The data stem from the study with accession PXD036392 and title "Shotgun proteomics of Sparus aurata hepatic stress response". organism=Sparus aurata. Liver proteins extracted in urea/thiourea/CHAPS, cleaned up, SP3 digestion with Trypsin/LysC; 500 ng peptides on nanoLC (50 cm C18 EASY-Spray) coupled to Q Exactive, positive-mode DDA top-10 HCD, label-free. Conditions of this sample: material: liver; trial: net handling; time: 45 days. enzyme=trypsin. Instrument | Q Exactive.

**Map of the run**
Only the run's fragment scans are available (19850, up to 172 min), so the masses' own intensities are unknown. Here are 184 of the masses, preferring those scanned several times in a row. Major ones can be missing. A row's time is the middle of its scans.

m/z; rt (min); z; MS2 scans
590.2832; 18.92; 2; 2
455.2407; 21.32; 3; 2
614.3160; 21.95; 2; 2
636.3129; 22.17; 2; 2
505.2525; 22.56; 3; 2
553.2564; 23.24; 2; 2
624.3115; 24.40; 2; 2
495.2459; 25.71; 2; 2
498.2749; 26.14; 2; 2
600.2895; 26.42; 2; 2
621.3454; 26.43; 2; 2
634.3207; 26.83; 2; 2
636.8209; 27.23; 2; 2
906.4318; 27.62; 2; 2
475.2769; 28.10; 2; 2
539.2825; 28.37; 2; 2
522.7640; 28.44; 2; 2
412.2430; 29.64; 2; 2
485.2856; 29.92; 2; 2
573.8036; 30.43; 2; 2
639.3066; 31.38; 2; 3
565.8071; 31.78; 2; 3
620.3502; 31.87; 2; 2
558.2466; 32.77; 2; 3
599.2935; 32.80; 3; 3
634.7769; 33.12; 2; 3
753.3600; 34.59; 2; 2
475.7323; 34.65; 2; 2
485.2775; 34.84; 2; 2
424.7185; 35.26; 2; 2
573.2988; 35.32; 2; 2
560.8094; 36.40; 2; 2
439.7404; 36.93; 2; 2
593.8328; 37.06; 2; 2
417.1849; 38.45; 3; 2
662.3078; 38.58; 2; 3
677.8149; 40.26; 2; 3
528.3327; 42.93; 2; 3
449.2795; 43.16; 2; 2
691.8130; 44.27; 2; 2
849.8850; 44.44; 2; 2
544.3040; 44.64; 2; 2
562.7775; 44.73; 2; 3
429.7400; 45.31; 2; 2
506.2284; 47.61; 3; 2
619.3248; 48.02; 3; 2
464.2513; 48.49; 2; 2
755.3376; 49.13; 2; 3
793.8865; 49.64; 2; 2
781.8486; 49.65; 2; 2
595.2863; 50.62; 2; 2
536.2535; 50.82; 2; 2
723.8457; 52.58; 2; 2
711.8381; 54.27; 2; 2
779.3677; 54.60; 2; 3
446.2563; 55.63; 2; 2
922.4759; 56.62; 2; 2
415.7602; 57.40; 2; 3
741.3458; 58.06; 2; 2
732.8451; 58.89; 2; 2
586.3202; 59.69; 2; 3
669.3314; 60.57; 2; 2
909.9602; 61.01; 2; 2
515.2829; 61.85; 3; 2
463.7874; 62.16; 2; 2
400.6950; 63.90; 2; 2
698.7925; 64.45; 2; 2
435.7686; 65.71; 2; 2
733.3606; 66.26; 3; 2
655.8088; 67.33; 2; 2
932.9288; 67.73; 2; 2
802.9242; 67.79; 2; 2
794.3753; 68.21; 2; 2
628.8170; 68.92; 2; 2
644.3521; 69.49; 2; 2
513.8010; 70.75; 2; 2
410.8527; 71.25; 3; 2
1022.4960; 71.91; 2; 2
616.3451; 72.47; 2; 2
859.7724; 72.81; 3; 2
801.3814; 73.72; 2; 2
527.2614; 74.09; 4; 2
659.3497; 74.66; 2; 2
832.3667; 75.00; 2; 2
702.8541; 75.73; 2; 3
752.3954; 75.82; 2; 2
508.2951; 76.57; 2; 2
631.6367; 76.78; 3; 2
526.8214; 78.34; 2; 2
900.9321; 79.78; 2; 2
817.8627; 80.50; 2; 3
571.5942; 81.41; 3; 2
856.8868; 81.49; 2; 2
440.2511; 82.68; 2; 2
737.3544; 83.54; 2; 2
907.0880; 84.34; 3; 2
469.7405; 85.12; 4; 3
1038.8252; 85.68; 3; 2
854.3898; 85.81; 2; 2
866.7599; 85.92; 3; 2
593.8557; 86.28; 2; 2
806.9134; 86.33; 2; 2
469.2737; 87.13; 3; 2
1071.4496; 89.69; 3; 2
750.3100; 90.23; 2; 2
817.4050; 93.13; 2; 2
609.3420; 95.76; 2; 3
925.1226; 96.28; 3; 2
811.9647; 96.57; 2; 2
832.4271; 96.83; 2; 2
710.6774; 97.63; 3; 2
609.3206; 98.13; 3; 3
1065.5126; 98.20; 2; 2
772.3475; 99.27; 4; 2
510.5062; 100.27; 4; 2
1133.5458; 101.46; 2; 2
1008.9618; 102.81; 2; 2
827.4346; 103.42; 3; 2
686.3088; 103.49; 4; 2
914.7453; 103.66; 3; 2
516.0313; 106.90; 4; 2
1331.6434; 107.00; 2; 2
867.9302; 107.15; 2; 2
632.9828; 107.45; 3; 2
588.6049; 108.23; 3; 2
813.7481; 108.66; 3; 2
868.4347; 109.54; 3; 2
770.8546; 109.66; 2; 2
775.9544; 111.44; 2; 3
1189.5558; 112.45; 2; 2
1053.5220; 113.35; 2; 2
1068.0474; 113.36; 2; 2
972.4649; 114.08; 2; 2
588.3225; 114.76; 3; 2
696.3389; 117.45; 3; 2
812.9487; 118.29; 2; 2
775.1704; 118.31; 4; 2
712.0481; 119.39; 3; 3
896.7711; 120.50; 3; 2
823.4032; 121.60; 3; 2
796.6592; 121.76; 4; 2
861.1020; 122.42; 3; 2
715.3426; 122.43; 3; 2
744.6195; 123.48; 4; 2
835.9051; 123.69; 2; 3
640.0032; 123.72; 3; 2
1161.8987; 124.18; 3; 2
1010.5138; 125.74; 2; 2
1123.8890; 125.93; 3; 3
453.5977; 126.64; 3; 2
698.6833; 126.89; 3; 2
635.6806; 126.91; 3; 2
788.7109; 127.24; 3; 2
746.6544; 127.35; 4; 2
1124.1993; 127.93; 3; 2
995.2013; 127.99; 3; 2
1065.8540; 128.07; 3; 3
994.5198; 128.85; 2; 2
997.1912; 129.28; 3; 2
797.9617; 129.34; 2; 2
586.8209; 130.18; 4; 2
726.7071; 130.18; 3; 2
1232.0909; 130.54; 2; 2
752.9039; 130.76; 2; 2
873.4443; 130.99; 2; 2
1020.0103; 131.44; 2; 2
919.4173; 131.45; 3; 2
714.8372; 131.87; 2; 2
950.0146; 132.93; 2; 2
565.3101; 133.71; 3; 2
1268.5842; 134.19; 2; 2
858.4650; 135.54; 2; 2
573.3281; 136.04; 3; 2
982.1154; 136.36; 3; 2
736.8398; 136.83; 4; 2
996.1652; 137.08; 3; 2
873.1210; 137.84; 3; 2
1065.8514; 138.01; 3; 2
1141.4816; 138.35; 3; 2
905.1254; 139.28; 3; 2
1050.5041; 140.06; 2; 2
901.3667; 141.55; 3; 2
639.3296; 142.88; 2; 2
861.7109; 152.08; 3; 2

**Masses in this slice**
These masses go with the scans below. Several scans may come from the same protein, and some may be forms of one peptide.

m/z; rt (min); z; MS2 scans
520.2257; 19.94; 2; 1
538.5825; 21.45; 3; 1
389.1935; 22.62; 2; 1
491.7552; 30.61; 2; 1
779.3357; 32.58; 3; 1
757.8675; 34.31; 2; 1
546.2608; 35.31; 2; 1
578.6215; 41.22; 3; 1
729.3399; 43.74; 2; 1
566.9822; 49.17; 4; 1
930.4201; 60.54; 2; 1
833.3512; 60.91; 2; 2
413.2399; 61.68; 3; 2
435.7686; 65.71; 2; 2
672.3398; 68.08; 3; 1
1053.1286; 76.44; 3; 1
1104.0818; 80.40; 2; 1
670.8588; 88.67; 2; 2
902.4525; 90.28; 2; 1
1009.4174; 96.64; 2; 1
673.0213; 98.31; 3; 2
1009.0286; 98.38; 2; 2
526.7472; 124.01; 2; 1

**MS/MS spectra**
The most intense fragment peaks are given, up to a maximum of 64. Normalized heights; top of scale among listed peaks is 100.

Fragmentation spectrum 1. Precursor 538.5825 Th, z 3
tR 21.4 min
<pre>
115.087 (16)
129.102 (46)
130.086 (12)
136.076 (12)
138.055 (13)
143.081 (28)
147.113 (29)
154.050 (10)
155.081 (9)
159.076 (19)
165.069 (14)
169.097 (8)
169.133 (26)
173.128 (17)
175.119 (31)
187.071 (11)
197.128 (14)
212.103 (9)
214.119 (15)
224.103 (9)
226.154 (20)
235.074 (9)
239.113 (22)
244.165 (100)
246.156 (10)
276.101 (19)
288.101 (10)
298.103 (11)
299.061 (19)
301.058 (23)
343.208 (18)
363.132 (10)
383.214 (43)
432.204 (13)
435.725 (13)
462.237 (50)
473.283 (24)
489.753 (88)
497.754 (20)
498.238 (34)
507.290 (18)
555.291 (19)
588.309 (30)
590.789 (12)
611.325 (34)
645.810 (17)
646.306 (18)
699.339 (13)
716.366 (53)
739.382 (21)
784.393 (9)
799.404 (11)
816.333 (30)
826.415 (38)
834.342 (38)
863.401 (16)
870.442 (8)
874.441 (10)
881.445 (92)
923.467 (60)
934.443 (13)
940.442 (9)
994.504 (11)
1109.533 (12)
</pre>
Fragment matches:
mz,ion
159.08,b2
175.12,y1
246.16,y2
288.10,b3-H2O
363.13,int SM(ox)Q
383.21,y3
462.24,y8²⁺
497.75,y9²⁺
498.24,y4
590.79,y11²⁺
611.33,y5
645.81,y12-H2O²⁺
646.31,y12-NH3²⁺
739.38,y6
826.42,y7
923.47,y8
994.50,y9
1109.53,y10
What it could be:
1. ASM(ox)QADAPSQLDHAR - very high
Protein: Apolipoprotein A-I (apoa1, O42175)

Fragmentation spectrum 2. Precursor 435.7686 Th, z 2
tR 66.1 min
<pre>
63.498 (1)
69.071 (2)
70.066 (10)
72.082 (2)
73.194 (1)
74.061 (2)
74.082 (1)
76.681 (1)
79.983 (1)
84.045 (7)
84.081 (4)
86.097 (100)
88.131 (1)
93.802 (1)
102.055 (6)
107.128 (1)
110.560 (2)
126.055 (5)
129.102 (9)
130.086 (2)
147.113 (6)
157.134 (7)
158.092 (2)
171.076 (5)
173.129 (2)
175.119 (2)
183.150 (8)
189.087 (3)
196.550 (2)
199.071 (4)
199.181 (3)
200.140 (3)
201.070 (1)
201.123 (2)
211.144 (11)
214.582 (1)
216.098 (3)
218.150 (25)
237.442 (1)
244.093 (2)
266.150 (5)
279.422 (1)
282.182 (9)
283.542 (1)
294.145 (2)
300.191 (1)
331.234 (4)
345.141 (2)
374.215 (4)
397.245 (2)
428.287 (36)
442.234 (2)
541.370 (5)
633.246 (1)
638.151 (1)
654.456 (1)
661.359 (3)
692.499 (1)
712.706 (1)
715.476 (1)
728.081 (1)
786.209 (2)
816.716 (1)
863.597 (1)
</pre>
Fragment matches:
mz,ion
70.07,imm. P
84.05,imm. E-H2O
84.08,imm. K-NH3
86.10,imm. L/I
102.06,a1
129.10,y1-H2O
130.09,y1-NH3
147.11,y1
183.15,int LP-CO
189.09,a2
199.07,b2-H2O
200.14,y2-H2O
201.12,y2-NH3
211.14,int LP
218.15,y2
282.18,int PIA
331.23,y3
428.29,y4
541.37,y5
654.46,y6
What it could be:
1. ESLLPIAK - very high
Protein: UTP--glucose-1-phosphate uridylyltransferase (UGP2, A0A671WT44)

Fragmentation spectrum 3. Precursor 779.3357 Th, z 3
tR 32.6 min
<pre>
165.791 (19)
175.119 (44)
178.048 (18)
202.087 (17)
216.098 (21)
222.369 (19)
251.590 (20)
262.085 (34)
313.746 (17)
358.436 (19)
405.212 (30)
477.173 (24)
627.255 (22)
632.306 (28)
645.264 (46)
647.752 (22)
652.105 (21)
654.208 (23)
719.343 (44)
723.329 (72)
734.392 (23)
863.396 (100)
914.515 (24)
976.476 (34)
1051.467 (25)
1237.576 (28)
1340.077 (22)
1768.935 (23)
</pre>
Fragment matches:
mz,ion
175.12,y1
216.10,int TN
262.09,b2
477.17,b4
627.26,b6-H2O
632.31,y5
645.26,b6
719.34,y6
863.40,y8
976.48,y9
What it could be:
1. TC(cam)TNPAPDGGGATC(cam)LGSSSQNQR - high
Protein: Complement C8 alpha chain (C8A, A0A671W938)

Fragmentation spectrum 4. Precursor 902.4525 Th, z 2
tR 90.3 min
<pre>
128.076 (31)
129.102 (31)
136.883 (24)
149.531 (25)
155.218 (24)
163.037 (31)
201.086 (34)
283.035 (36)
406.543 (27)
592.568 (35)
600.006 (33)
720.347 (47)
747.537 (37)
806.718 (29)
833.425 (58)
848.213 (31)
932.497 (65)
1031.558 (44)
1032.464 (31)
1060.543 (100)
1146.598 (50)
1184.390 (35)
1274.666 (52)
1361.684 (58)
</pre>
Fragment matches:
mz,ion
720.35,y6
833.43,y7
932.50,y8
1031.56,y9
1146.60,y10
1274.67,y12
1361.68,y13
What it could be:
1. ELAESGADVVINC(cam)TGIR - high
Protein: D-amino-acid oxidase (DAO, A0A671X9M5)

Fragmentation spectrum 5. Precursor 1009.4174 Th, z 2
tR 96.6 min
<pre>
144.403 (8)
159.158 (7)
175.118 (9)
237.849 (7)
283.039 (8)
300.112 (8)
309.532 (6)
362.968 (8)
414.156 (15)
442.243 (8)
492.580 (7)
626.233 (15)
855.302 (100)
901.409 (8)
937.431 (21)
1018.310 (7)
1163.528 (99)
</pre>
Fragment matches:
mz,ion
175.12,y1
300.11,b2
414.16,b3
626.23,b5
855.30,b7
937.43,y7
1163.53,y9
What it could be:
1. C(pyrocam)RNPDNDPEGPWC(cam)YVR - low
Protein: Prothrombin (f2, A0A671UFW5), if the peptide is right

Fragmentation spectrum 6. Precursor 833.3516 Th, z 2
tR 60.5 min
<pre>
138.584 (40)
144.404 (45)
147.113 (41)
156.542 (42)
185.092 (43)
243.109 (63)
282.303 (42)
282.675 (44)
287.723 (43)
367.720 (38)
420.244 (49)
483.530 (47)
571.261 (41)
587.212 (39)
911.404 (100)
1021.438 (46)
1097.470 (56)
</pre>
Fragment matches:
mz,ion
147.11,y1
571.26,y4
911.40,y7
1097.47,y9
What it could be:
1. NPDNQADGPWC(cam)YTK - high
Protein: Prothrombin (f2, A0A671UFW5)

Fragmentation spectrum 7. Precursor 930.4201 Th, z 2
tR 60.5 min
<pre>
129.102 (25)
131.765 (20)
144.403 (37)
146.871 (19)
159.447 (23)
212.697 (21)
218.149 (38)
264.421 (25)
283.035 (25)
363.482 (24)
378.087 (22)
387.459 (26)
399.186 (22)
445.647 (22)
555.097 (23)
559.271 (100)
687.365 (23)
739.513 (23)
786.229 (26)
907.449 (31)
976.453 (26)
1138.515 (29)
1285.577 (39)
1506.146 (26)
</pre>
Fragment matches:
mz,ion
129.10,y1-H2O
218.15,y2
559.27,y5
687.37,y6
907.45,y8
1138.52,y10
1285.58,y11
What it could be:
1. ITDNMFC(cam)AGYKPEDAK - high
Protein: Prothrombin (f2, A0A671UFW5)

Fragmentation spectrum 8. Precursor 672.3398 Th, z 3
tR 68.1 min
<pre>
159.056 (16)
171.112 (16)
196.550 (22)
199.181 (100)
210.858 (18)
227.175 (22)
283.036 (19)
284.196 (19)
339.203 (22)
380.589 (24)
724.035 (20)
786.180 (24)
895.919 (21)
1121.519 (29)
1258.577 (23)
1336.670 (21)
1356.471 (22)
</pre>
Fragment matches:
mz,ion
171.11,int LG
199.18,a2
227.18,b2
284.20,b3
1121.52,y10
1258.58,y11
What it could be:
1. LLGITC(cam)VHGNTTVENVC(cam)K - low
Protein: Si:dkey-4e7.3 (si:dkey-4e7.3, A0A671XPV5), if the peptide is right

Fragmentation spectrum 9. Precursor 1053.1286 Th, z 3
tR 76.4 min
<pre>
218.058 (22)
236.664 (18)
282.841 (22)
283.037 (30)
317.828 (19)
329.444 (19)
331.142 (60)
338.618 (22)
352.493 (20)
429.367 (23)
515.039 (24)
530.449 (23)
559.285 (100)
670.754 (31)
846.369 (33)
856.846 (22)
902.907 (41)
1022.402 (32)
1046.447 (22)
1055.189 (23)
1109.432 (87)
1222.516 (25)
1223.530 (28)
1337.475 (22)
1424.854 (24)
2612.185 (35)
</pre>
Fragment matches:
mz,ion
218.06,b2
331.14,b3
559.29,y6
846.37,b16²⁺
902.91,b17²⁺
1022.40,y10
1109.43,y11
1222.52,y12
1223.53,y12+i
What it could be:
1. C(cam)GLANPHTTHC(cam)LGSGQIMISC(cam)MGDPSGNGK - high
Protein: Methanethiol oxidase (SELENBP1, A0A671U4Y0)

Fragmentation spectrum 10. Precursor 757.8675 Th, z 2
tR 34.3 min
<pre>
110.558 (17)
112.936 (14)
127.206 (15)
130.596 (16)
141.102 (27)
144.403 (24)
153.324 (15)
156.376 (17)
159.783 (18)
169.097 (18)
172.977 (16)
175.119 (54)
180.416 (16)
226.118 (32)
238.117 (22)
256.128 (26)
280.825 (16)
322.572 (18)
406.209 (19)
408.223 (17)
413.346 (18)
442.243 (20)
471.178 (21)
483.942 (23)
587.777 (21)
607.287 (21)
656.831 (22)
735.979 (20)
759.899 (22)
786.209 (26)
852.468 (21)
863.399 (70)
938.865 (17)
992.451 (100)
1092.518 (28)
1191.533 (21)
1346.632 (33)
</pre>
Fragment matches:
mz,ion
141.10,a2
169.10,b2
175.12,y1
226.12,b3
238.12,int GPT-H2O
256.13,int GPT
406.21,b5-H2O
587.78,y10-H2O²⁺
607.29,y5
863.40,y7
992.45,y8
1346.63,y12
What it could be:
1. PAGPTVEQQTEMAR - high
Protein: Delta-1-pyrroline-5-carboxylate synthase (ALDH18A1, A0A671WVP4)

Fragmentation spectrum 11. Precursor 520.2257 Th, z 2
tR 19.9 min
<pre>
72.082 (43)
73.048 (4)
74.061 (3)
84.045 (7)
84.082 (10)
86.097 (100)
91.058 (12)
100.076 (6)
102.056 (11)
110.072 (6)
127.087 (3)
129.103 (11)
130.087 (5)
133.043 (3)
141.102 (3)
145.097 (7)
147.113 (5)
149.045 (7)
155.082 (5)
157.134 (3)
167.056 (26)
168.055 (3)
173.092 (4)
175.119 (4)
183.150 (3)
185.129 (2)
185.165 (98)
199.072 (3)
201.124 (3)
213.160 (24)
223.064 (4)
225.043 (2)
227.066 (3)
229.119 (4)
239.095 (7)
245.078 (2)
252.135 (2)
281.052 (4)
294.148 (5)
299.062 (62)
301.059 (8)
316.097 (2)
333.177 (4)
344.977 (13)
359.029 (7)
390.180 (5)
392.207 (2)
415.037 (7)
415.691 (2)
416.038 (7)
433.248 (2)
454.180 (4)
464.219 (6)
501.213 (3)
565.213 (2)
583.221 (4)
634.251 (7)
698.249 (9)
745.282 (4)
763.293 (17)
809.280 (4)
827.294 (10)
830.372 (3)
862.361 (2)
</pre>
Fragment matches:
mz,ion
72.08,imm. V
84.05,imm. E-H2O
84.08,imm. K-NH3
86.10,imm. L/I
102.06,imm. E
129.10,y1-H2O
130.09,y1-NH3
133.04,imm. C(cam)
147.11,y1
185.17,a2
201.12,int VE-CO
213.16,b2
227.07,int ED-H2O
229.12,int VE
245.08,int ED
294.15,y2
390.18,y3-CH4SO
454.18,y3
565.21,y4-H2O
583.22,y4
634.25,y5-CH4SO
698.25,y5
763.29,y6-CH4SO
809.28,y6-H2O
827.29,y6
862.36,y7-CH4SO
What it could be:
1. LVEDEC(cam)M(ox)K - very high
Protein: Thioredoxin domain-containing protein 17 (TXNDC17, A0A671TLT8)

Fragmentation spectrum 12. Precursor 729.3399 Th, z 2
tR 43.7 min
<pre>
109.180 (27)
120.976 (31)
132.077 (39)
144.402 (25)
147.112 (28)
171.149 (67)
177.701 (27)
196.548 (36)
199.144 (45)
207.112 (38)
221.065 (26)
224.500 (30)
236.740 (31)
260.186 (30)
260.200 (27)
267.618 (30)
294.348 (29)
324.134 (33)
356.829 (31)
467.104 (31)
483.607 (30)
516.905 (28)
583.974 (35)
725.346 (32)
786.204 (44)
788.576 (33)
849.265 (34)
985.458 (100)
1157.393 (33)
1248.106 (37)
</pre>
Fragment matches:
mz,ion
147.11,y1
171.15,a2
199.14,b2
725.35,y6
985.46,y8
What it could be:
1. VVNC(cam)PYVDNSYK - high
Protein: Lactamase, beta (LACTB, A0A671XSD1)

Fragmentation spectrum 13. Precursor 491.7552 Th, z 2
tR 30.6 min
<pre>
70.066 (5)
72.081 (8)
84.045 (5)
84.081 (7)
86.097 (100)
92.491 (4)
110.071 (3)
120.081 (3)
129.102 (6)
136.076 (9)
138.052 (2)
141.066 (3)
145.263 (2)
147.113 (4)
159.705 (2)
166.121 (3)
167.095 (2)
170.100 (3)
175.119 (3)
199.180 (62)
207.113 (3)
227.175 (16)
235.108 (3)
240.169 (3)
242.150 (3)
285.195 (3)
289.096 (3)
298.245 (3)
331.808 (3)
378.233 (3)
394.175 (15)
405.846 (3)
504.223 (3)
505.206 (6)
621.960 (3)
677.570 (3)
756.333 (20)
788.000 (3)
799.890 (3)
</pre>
Fragment matches:
mz,ion
84.05,imm. Q-NH3
84.08,imm. K-NH3
86.10,imm. L/I
129.10,y1-H2O
136.08,imm. Y
147.11,y1
199.18,a2
207.11,int AY-CO
227.18,b2
235.11,int AY
289.10,int QC(cam)
394.18,y3
504.22,y4-H2O
505.21,y4-NH3
756.33,y6
What it could be:
1. LLAYQC(cam)SK - high
Protein: Phenazine biosynthesis like protein domain containing (PBLD, A0A671YQH4)

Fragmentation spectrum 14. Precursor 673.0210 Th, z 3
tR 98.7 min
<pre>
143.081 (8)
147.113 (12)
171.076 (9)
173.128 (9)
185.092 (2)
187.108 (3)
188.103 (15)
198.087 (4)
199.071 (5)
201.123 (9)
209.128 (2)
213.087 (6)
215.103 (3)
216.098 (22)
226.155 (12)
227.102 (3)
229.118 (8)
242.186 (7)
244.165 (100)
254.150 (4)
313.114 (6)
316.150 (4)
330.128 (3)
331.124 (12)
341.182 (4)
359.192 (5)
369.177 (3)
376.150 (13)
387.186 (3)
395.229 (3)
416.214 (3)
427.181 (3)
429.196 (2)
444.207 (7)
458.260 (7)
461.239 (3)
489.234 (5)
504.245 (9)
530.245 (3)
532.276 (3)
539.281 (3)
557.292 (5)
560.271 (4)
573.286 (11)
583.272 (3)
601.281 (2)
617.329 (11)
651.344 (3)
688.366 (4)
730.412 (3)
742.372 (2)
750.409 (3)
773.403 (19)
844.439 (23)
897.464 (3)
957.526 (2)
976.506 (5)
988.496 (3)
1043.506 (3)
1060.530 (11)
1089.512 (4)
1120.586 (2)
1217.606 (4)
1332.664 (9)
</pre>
Fragment matches:
mz,ion
147.11,y1
173.13,int TV-CO
185.09,int PD-CO
187.11,int VD-CO
188.10,a2
198.09,b2-H2O
199.07,b2-NH3
201.12,int TV
213.09,int PD
215.10,int VD
216.10,b2
226.16,y2-H2O
229.12,int DI
242.19,int LK
244.17,y2
313.11,b3-H2O
316.15,int TVD
330.13,int DVD
331.12,b3
341.18,y3-H2O
359.19,y3
376.15,int PDY
387.19,int ATVD
416.21,a4
427.18,b4-NH3
429.20,int VDVD
444.21,b4
458.26,y4
489.23,int PDYL
504.25,int KPDY
539.28,b5-H2O
557.29,b5
560.27,int PDYLA
573.29,y5
773.40,y7
844.44,y8
897.46,b8
957.53,y9
1043.51,b9-NH3
1060.53,b9
1120.59,y10
1217.61,y11-H2O
1332.66,y12
What it could be:
1. NTDILKPDYLATVDVDPK - very high
Protein: Methanethiol oxidase (SELENBP1, A0A671U4Y0)

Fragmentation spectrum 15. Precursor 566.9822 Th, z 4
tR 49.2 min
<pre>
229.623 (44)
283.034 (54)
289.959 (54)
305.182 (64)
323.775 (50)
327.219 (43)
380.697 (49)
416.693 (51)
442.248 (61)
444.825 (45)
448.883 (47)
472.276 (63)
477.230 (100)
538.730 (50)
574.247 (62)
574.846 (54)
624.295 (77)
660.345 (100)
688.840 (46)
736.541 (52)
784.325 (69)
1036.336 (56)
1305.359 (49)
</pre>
Fragment matches:
mz,ion
305.18,y3
477.23,y5
538.73,b9²⁺
574.25,b10²⁺
624.30,y6
784.33,y7
What it could be:
1. DELHHSGWNAC(cam)SSC(cam)FGDASK - high
Protein: Methanethiol oxidase (SELENBP1, A0A671U4Y0)

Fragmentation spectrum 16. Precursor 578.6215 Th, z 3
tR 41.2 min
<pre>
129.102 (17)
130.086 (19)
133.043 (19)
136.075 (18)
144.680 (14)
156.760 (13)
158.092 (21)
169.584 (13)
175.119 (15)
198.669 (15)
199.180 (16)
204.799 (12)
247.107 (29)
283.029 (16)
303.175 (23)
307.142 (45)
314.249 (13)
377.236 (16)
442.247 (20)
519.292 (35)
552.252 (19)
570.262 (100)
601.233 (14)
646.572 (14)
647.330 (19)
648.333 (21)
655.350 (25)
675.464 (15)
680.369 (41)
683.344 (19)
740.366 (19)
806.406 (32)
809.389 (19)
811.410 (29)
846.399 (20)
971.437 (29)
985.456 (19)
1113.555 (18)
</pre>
Fragment matches:
mz,ion
129.10,y1-H2O
130.09,y1-NH3
133.04,imm. C(cam)
307.14,y2
519.29,y4
552.25,b5-H2O
570.26,b5
648.33,y5
655.35,a6
683.34,b6
740.37,b7
806.41,y7
809.39,b8-H2O
985.46,b10
What it could be:
1. RPDNSLGSTGTEVLC(cam)K - very high
Protein: Peptide-methionine (R)-S-oxide reductase (msrb2, A0A671WAF9)

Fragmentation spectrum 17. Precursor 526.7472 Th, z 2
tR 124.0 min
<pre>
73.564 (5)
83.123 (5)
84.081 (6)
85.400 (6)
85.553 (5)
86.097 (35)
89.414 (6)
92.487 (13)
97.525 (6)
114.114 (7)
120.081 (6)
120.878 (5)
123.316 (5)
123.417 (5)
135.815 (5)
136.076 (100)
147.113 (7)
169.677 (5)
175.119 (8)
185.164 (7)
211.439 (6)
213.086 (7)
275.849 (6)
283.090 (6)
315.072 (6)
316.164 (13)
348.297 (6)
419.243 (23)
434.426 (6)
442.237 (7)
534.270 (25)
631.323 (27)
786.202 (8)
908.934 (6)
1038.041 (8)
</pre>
Fragment matches:
mz,ion
86.10,imm. L/I
120.08,imm. F
136.08,imm. Y
175.12,y1
213.09,int PD
316.16,y5²⁺
419.24,y3
534.27,y4
631.32,y5
What it could be:
1. (pyro)-QFYPDMIR - high
Protein: Methanethiol oxidase (SELENBP1, A0A671U4Y0)

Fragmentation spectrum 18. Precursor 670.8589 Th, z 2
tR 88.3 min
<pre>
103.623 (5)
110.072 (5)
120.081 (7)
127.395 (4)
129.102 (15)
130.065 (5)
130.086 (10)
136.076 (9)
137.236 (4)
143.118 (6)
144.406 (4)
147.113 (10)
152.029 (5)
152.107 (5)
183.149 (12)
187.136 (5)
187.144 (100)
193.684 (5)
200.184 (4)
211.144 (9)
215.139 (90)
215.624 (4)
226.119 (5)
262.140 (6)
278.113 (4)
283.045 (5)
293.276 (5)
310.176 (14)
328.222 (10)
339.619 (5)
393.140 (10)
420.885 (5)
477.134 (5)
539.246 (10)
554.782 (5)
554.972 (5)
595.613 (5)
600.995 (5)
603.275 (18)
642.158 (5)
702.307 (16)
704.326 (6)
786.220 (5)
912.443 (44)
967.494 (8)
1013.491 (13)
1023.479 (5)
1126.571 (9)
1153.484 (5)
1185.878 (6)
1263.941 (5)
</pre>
Fragment matches:
mz,ion
129.10,y1-H2O
130.09,y1-NH3
136.08,imm. Y
147.11,y1
183.15,int PI-CO
187.14,a2
211.14,int PI
215.14,b2
278.11,int YN
310.18,y2
328.22,b3
393.14,int YND
539.25,y4
554.78,y9-H2O²⁺
603.28,int PIYND
702.31,y5
912.44,y7
1013.49,y8
1126.57,y9
What it could be:
1. TLLTPIYNDYK - very high
Protein: Apolipoprotein A-I (apoa1, O42175)

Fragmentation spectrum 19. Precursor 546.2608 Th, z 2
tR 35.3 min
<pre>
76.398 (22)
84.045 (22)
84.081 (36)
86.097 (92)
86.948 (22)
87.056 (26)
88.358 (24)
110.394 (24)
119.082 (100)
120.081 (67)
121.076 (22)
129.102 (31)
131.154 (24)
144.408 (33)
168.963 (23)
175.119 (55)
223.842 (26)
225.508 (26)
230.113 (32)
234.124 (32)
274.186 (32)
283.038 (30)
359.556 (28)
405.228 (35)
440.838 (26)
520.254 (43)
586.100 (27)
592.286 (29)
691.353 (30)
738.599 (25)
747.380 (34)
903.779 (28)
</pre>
Fragment matches:
mz,ion
84.05,imm. Q-NH3
86.10,imm. L/I
87.06,imm. N
175.12,y1
230.11,b2
274.19,y2
405.23,y3
520.25,y4
747.38,y6
What it could be:
1. TQDNIDMVR - very high
Protein: Prothrombin (f2, A0A671UFW5)

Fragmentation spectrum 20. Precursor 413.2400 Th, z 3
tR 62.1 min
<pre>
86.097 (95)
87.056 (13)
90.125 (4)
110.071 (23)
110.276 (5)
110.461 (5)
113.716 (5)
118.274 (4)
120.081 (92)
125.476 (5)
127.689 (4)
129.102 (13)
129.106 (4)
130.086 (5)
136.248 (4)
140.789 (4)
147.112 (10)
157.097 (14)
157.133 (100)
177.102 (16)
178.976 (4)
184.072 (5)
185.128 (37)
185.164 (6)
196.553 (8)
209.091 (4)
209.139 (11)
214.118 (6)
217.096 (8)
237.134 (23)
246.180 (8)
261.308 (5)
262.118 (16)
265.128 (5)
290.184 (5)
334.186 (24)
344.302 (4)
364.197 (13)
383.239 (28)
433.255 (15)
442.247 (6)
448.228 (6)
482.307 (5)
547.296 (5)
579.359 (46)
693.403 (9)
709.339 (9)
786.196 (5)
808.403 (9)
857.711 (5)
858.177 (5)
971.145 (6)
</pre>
Fragment matches:
mz,ion
86.10,imm. L/I
87.06,imm. N
110.07,imm. H
120.08,imm. F
129.10,y1-H2O
130.09,y1-NH3
147.11,y1
157.10,int VG
157.13,a2
185.13,b2
209.14,int VH-CO
214.12,int VGG
237.13,int VH
246.18,y2
262.12,int FN
290.18,y5²⁺
334.19,int PVH
383.24,y3
433.26,int PVHV
448.23,int NPVH
482.31,y4
579.36,y5
693.40,y6
What it could be:
1. ALVGGFNPVHVK - very high
Protein: Methanethiol oxidase (SELENBP1, A0A671U4Y0)

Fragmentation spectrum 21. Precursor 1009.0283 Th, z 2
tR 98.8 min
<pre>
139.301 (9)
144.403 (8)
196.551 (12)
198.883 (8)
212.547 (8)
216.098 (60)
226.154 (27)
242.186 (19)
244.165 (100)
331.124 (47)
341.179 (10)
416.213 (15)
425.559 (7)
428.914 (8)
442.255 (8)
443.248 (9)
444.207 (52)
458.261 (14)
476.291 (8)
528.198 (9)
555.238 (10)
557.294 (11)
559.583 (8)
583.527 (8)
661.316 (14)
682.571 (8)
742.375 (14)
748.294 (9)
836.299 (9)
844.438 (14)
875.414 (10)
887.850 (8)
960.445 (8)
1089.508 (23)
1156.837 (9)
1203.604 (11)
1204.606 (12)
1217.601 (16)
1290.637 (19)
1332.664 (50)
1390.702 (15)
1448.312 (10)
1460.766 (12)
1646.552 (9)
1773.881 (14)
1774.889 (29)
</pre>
The same neutral mass as scan 14, at another charge and at about the same time. The peaks in common include that scan's b2, b3, b4, b5, y2, y4, y8 and y12.
Fragment matches:
mz,ion
216.10,b2
226.15,y2-H2O
242.19,int LK
244.17,y2
331.12,b3
341.18,y3-H2O
416.21,a4
443.25,int TDIL
444.21,b4
458.26,y4
557.29,b5
661.32,int PDYLAT
844.44,y8
1217.60,y11-H2O
1332.66,y12
1460.77,y13
1773.88,b16
What it could be:
1. NTDILKPDYLATVDVDPK - high
Protein: Methanethiol oxidase (SELENBP1, A0A671U4Y0)

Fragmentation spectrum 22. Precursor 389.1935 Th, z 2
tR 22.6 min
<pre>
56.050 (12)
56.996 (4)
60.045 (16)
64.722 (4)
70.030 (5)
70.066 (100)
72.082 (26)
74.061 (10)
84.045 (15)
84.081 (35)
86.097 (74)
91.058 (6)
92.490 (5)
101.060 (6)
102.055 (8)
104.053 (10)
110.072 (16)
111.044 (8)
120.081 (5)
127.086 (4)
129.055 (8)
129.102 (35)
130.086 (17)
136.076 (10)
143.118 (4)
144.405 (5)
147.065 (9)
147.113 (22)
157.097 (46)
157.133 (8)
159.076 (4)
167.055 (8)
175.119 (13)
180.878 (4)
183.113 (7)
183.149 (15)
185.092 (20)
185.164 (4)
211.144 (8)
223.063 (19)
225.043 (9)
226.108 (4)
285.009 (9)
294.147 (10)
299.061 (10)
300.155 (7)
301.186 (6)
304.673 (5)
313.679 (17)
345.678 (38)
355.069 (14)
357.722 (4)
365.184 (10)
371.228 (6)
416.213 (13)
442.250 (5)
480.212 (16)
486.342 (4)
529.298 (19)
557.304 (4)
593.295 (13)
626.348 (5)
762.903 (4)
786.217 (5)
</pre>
Fragment matches:
mz,ion
60.05,a1
70.07,imm. P
84.08,imm. K-NH3
86.10,imm. L/I
104.05,imm. M
129.10,y1-H2O
130.09,y1-NH3
147.11,y1
157.10,a2
183.15,int PL-CO
185.09,b2
211.14,int PL
294.15,y2
300.16,int LDA
301.19,y3-CH4SO
313.68,y6-CH4SO²⁺
345.68,y6²⁺
365.18,y3
416.21,y4-CH4SO
480.21,y4
529.30,y5-CH4SO
593.30,y5
626.35,y6-CH4SO
What it could be:
1. SPLDAM(ox)K - very high
Protein: Methanethiol oxidase (SELENBP1, A0A671U4Y0)

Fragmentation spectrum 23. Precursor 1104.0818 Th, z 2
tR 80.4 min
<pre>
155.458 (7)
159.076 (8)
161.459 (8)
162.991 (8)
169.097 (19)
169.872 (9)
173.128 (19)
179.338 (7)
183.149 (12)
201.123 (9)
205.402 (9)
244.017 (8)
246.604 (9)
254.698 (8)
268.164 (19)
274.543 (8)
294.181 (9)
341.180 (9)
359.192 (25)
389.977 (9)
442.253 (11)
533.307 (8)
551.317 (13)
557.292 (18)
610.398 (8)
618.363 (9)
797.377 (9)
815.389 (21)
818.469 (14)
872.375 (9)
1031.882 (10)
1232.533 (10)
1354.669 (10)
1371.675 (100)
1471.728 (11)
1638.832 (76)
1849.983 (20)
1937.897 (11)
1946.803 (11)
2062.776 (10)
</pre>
Fragment matches:
mz,ion
159.08,int GT
169.10,int PA
173.13,a2
201.12,b2
268.16,int PAV
341.18,b4-H2O
359.19,b4
551.32,b6-H2O
557.29,y5
818.47,b9-H2O
1371.68,y14
1638.83,y17
What it could be:
1. TVGTPIPAVPGSTNTGTVPTPDK - low
Protein: 26S proteasome non-ATPase regulatory subunit 1 (PSMD1, A0A671Z475), if the peptide is right

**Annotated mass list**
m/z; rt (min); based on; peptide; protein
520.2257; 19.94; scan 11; LVEDEC(cam)M(ox)K; TXNDC17
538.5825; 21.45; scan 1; ASM(ox)QADAPSQLDHAR; apoa1
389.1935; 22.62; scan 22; SPLDAM(ox)K; SELENBP1
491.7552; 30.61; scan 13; LLAYQC(cam)SK; PBLD
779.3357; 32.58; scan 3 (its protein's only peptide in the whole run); TC(cam)TNPAPDGGGATC(cam)LGSSSQNQR; C8A (rests on one peptide)
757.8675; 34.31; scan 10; PAGPTVEQQTEMAR; ALDH18A1
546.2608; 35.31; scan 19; TQDNIDMVR; Prothrombin (A0A671UFW5)
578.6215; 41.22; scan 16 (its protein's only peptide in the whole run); RPDNSLGSTGTEVLC(cam)K; msrb2 (rests on one peptide)
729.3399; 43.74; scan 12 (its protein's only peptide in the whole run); VVNC(cam)PYVDNSYK; LACTB (rests on one peptide)
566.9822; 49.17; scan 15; DELHHSGWNAC(cam)SSC(cam)FGDASK; SELENBP1
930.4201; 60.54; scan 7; ITDNMFC(cam)AGYKPEDAK; Prothrombin (A0A671UFW5)
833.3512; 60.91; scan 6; NPDNQADGPWC(cam)YTK; Prothrombin (A0A671UFW5)
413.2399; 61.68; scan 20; ALVGGFNPVHVK; SELENBP1
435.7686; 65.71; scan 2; ESLLPIAK; UGP2
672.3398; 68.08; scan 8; LLGITC(cam)VHGNTTVENVC(cam)K (uncertain); si:dkey-4e7.3, if the peptide is right
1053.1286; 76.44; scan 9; C(cam)GLANPHTTHC(cam)LGSGQIMISC(cam)MGDPSGNGK; SELENBP1
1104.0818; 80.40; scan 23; TVGTPIPAVPGSTNTGTVPTPDK (uncertain); PSMD1, if the peptide is right
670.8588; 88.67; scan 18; TLLTPIYNDYK; apoa1
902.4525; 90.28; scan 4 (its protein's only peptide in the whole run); ELAESGADVVINC(cam)TGIR; DAO (rests on one peptide)
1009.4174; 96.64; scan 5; C(pyrocam)RNPDNDPEGPWC(cam)YVR (only a guess); Prothrombin (A0A671UFW5), if the peptide is right
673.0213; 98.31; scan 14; NTDILKPDYLATVDVDPK; SELENBP1
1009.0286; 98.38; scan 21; NTDILKPDYLATVDVDPK; SELENBP1
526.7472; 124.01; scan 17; (pyro)-QFYPDMIR; SELENBP1

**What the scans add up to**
- Scans 1 and 18: 2 peptides of Apolipoprotein A-I (apoa1, O42175). These scans cover residues 19-33 and 137-147 of its 260 residues.
- Scans 6, 7 and 19: 3 peptides of Prothrombin (f2, A0A671UFW5). These scans cover residues 110-118, 177-190 and 550-565 of its 633 residues. Scan 5 may belong here too.
- Scans 9, 14, 15, 17, 20, 21 and 22: 6 peptides of Methanethiol oxidase (SELENBP1, A0A671U4Y0). These scans cover residues 14-20, 35-52, 70-89, 131-160, 209-220 and 400-407 of its 460 residues.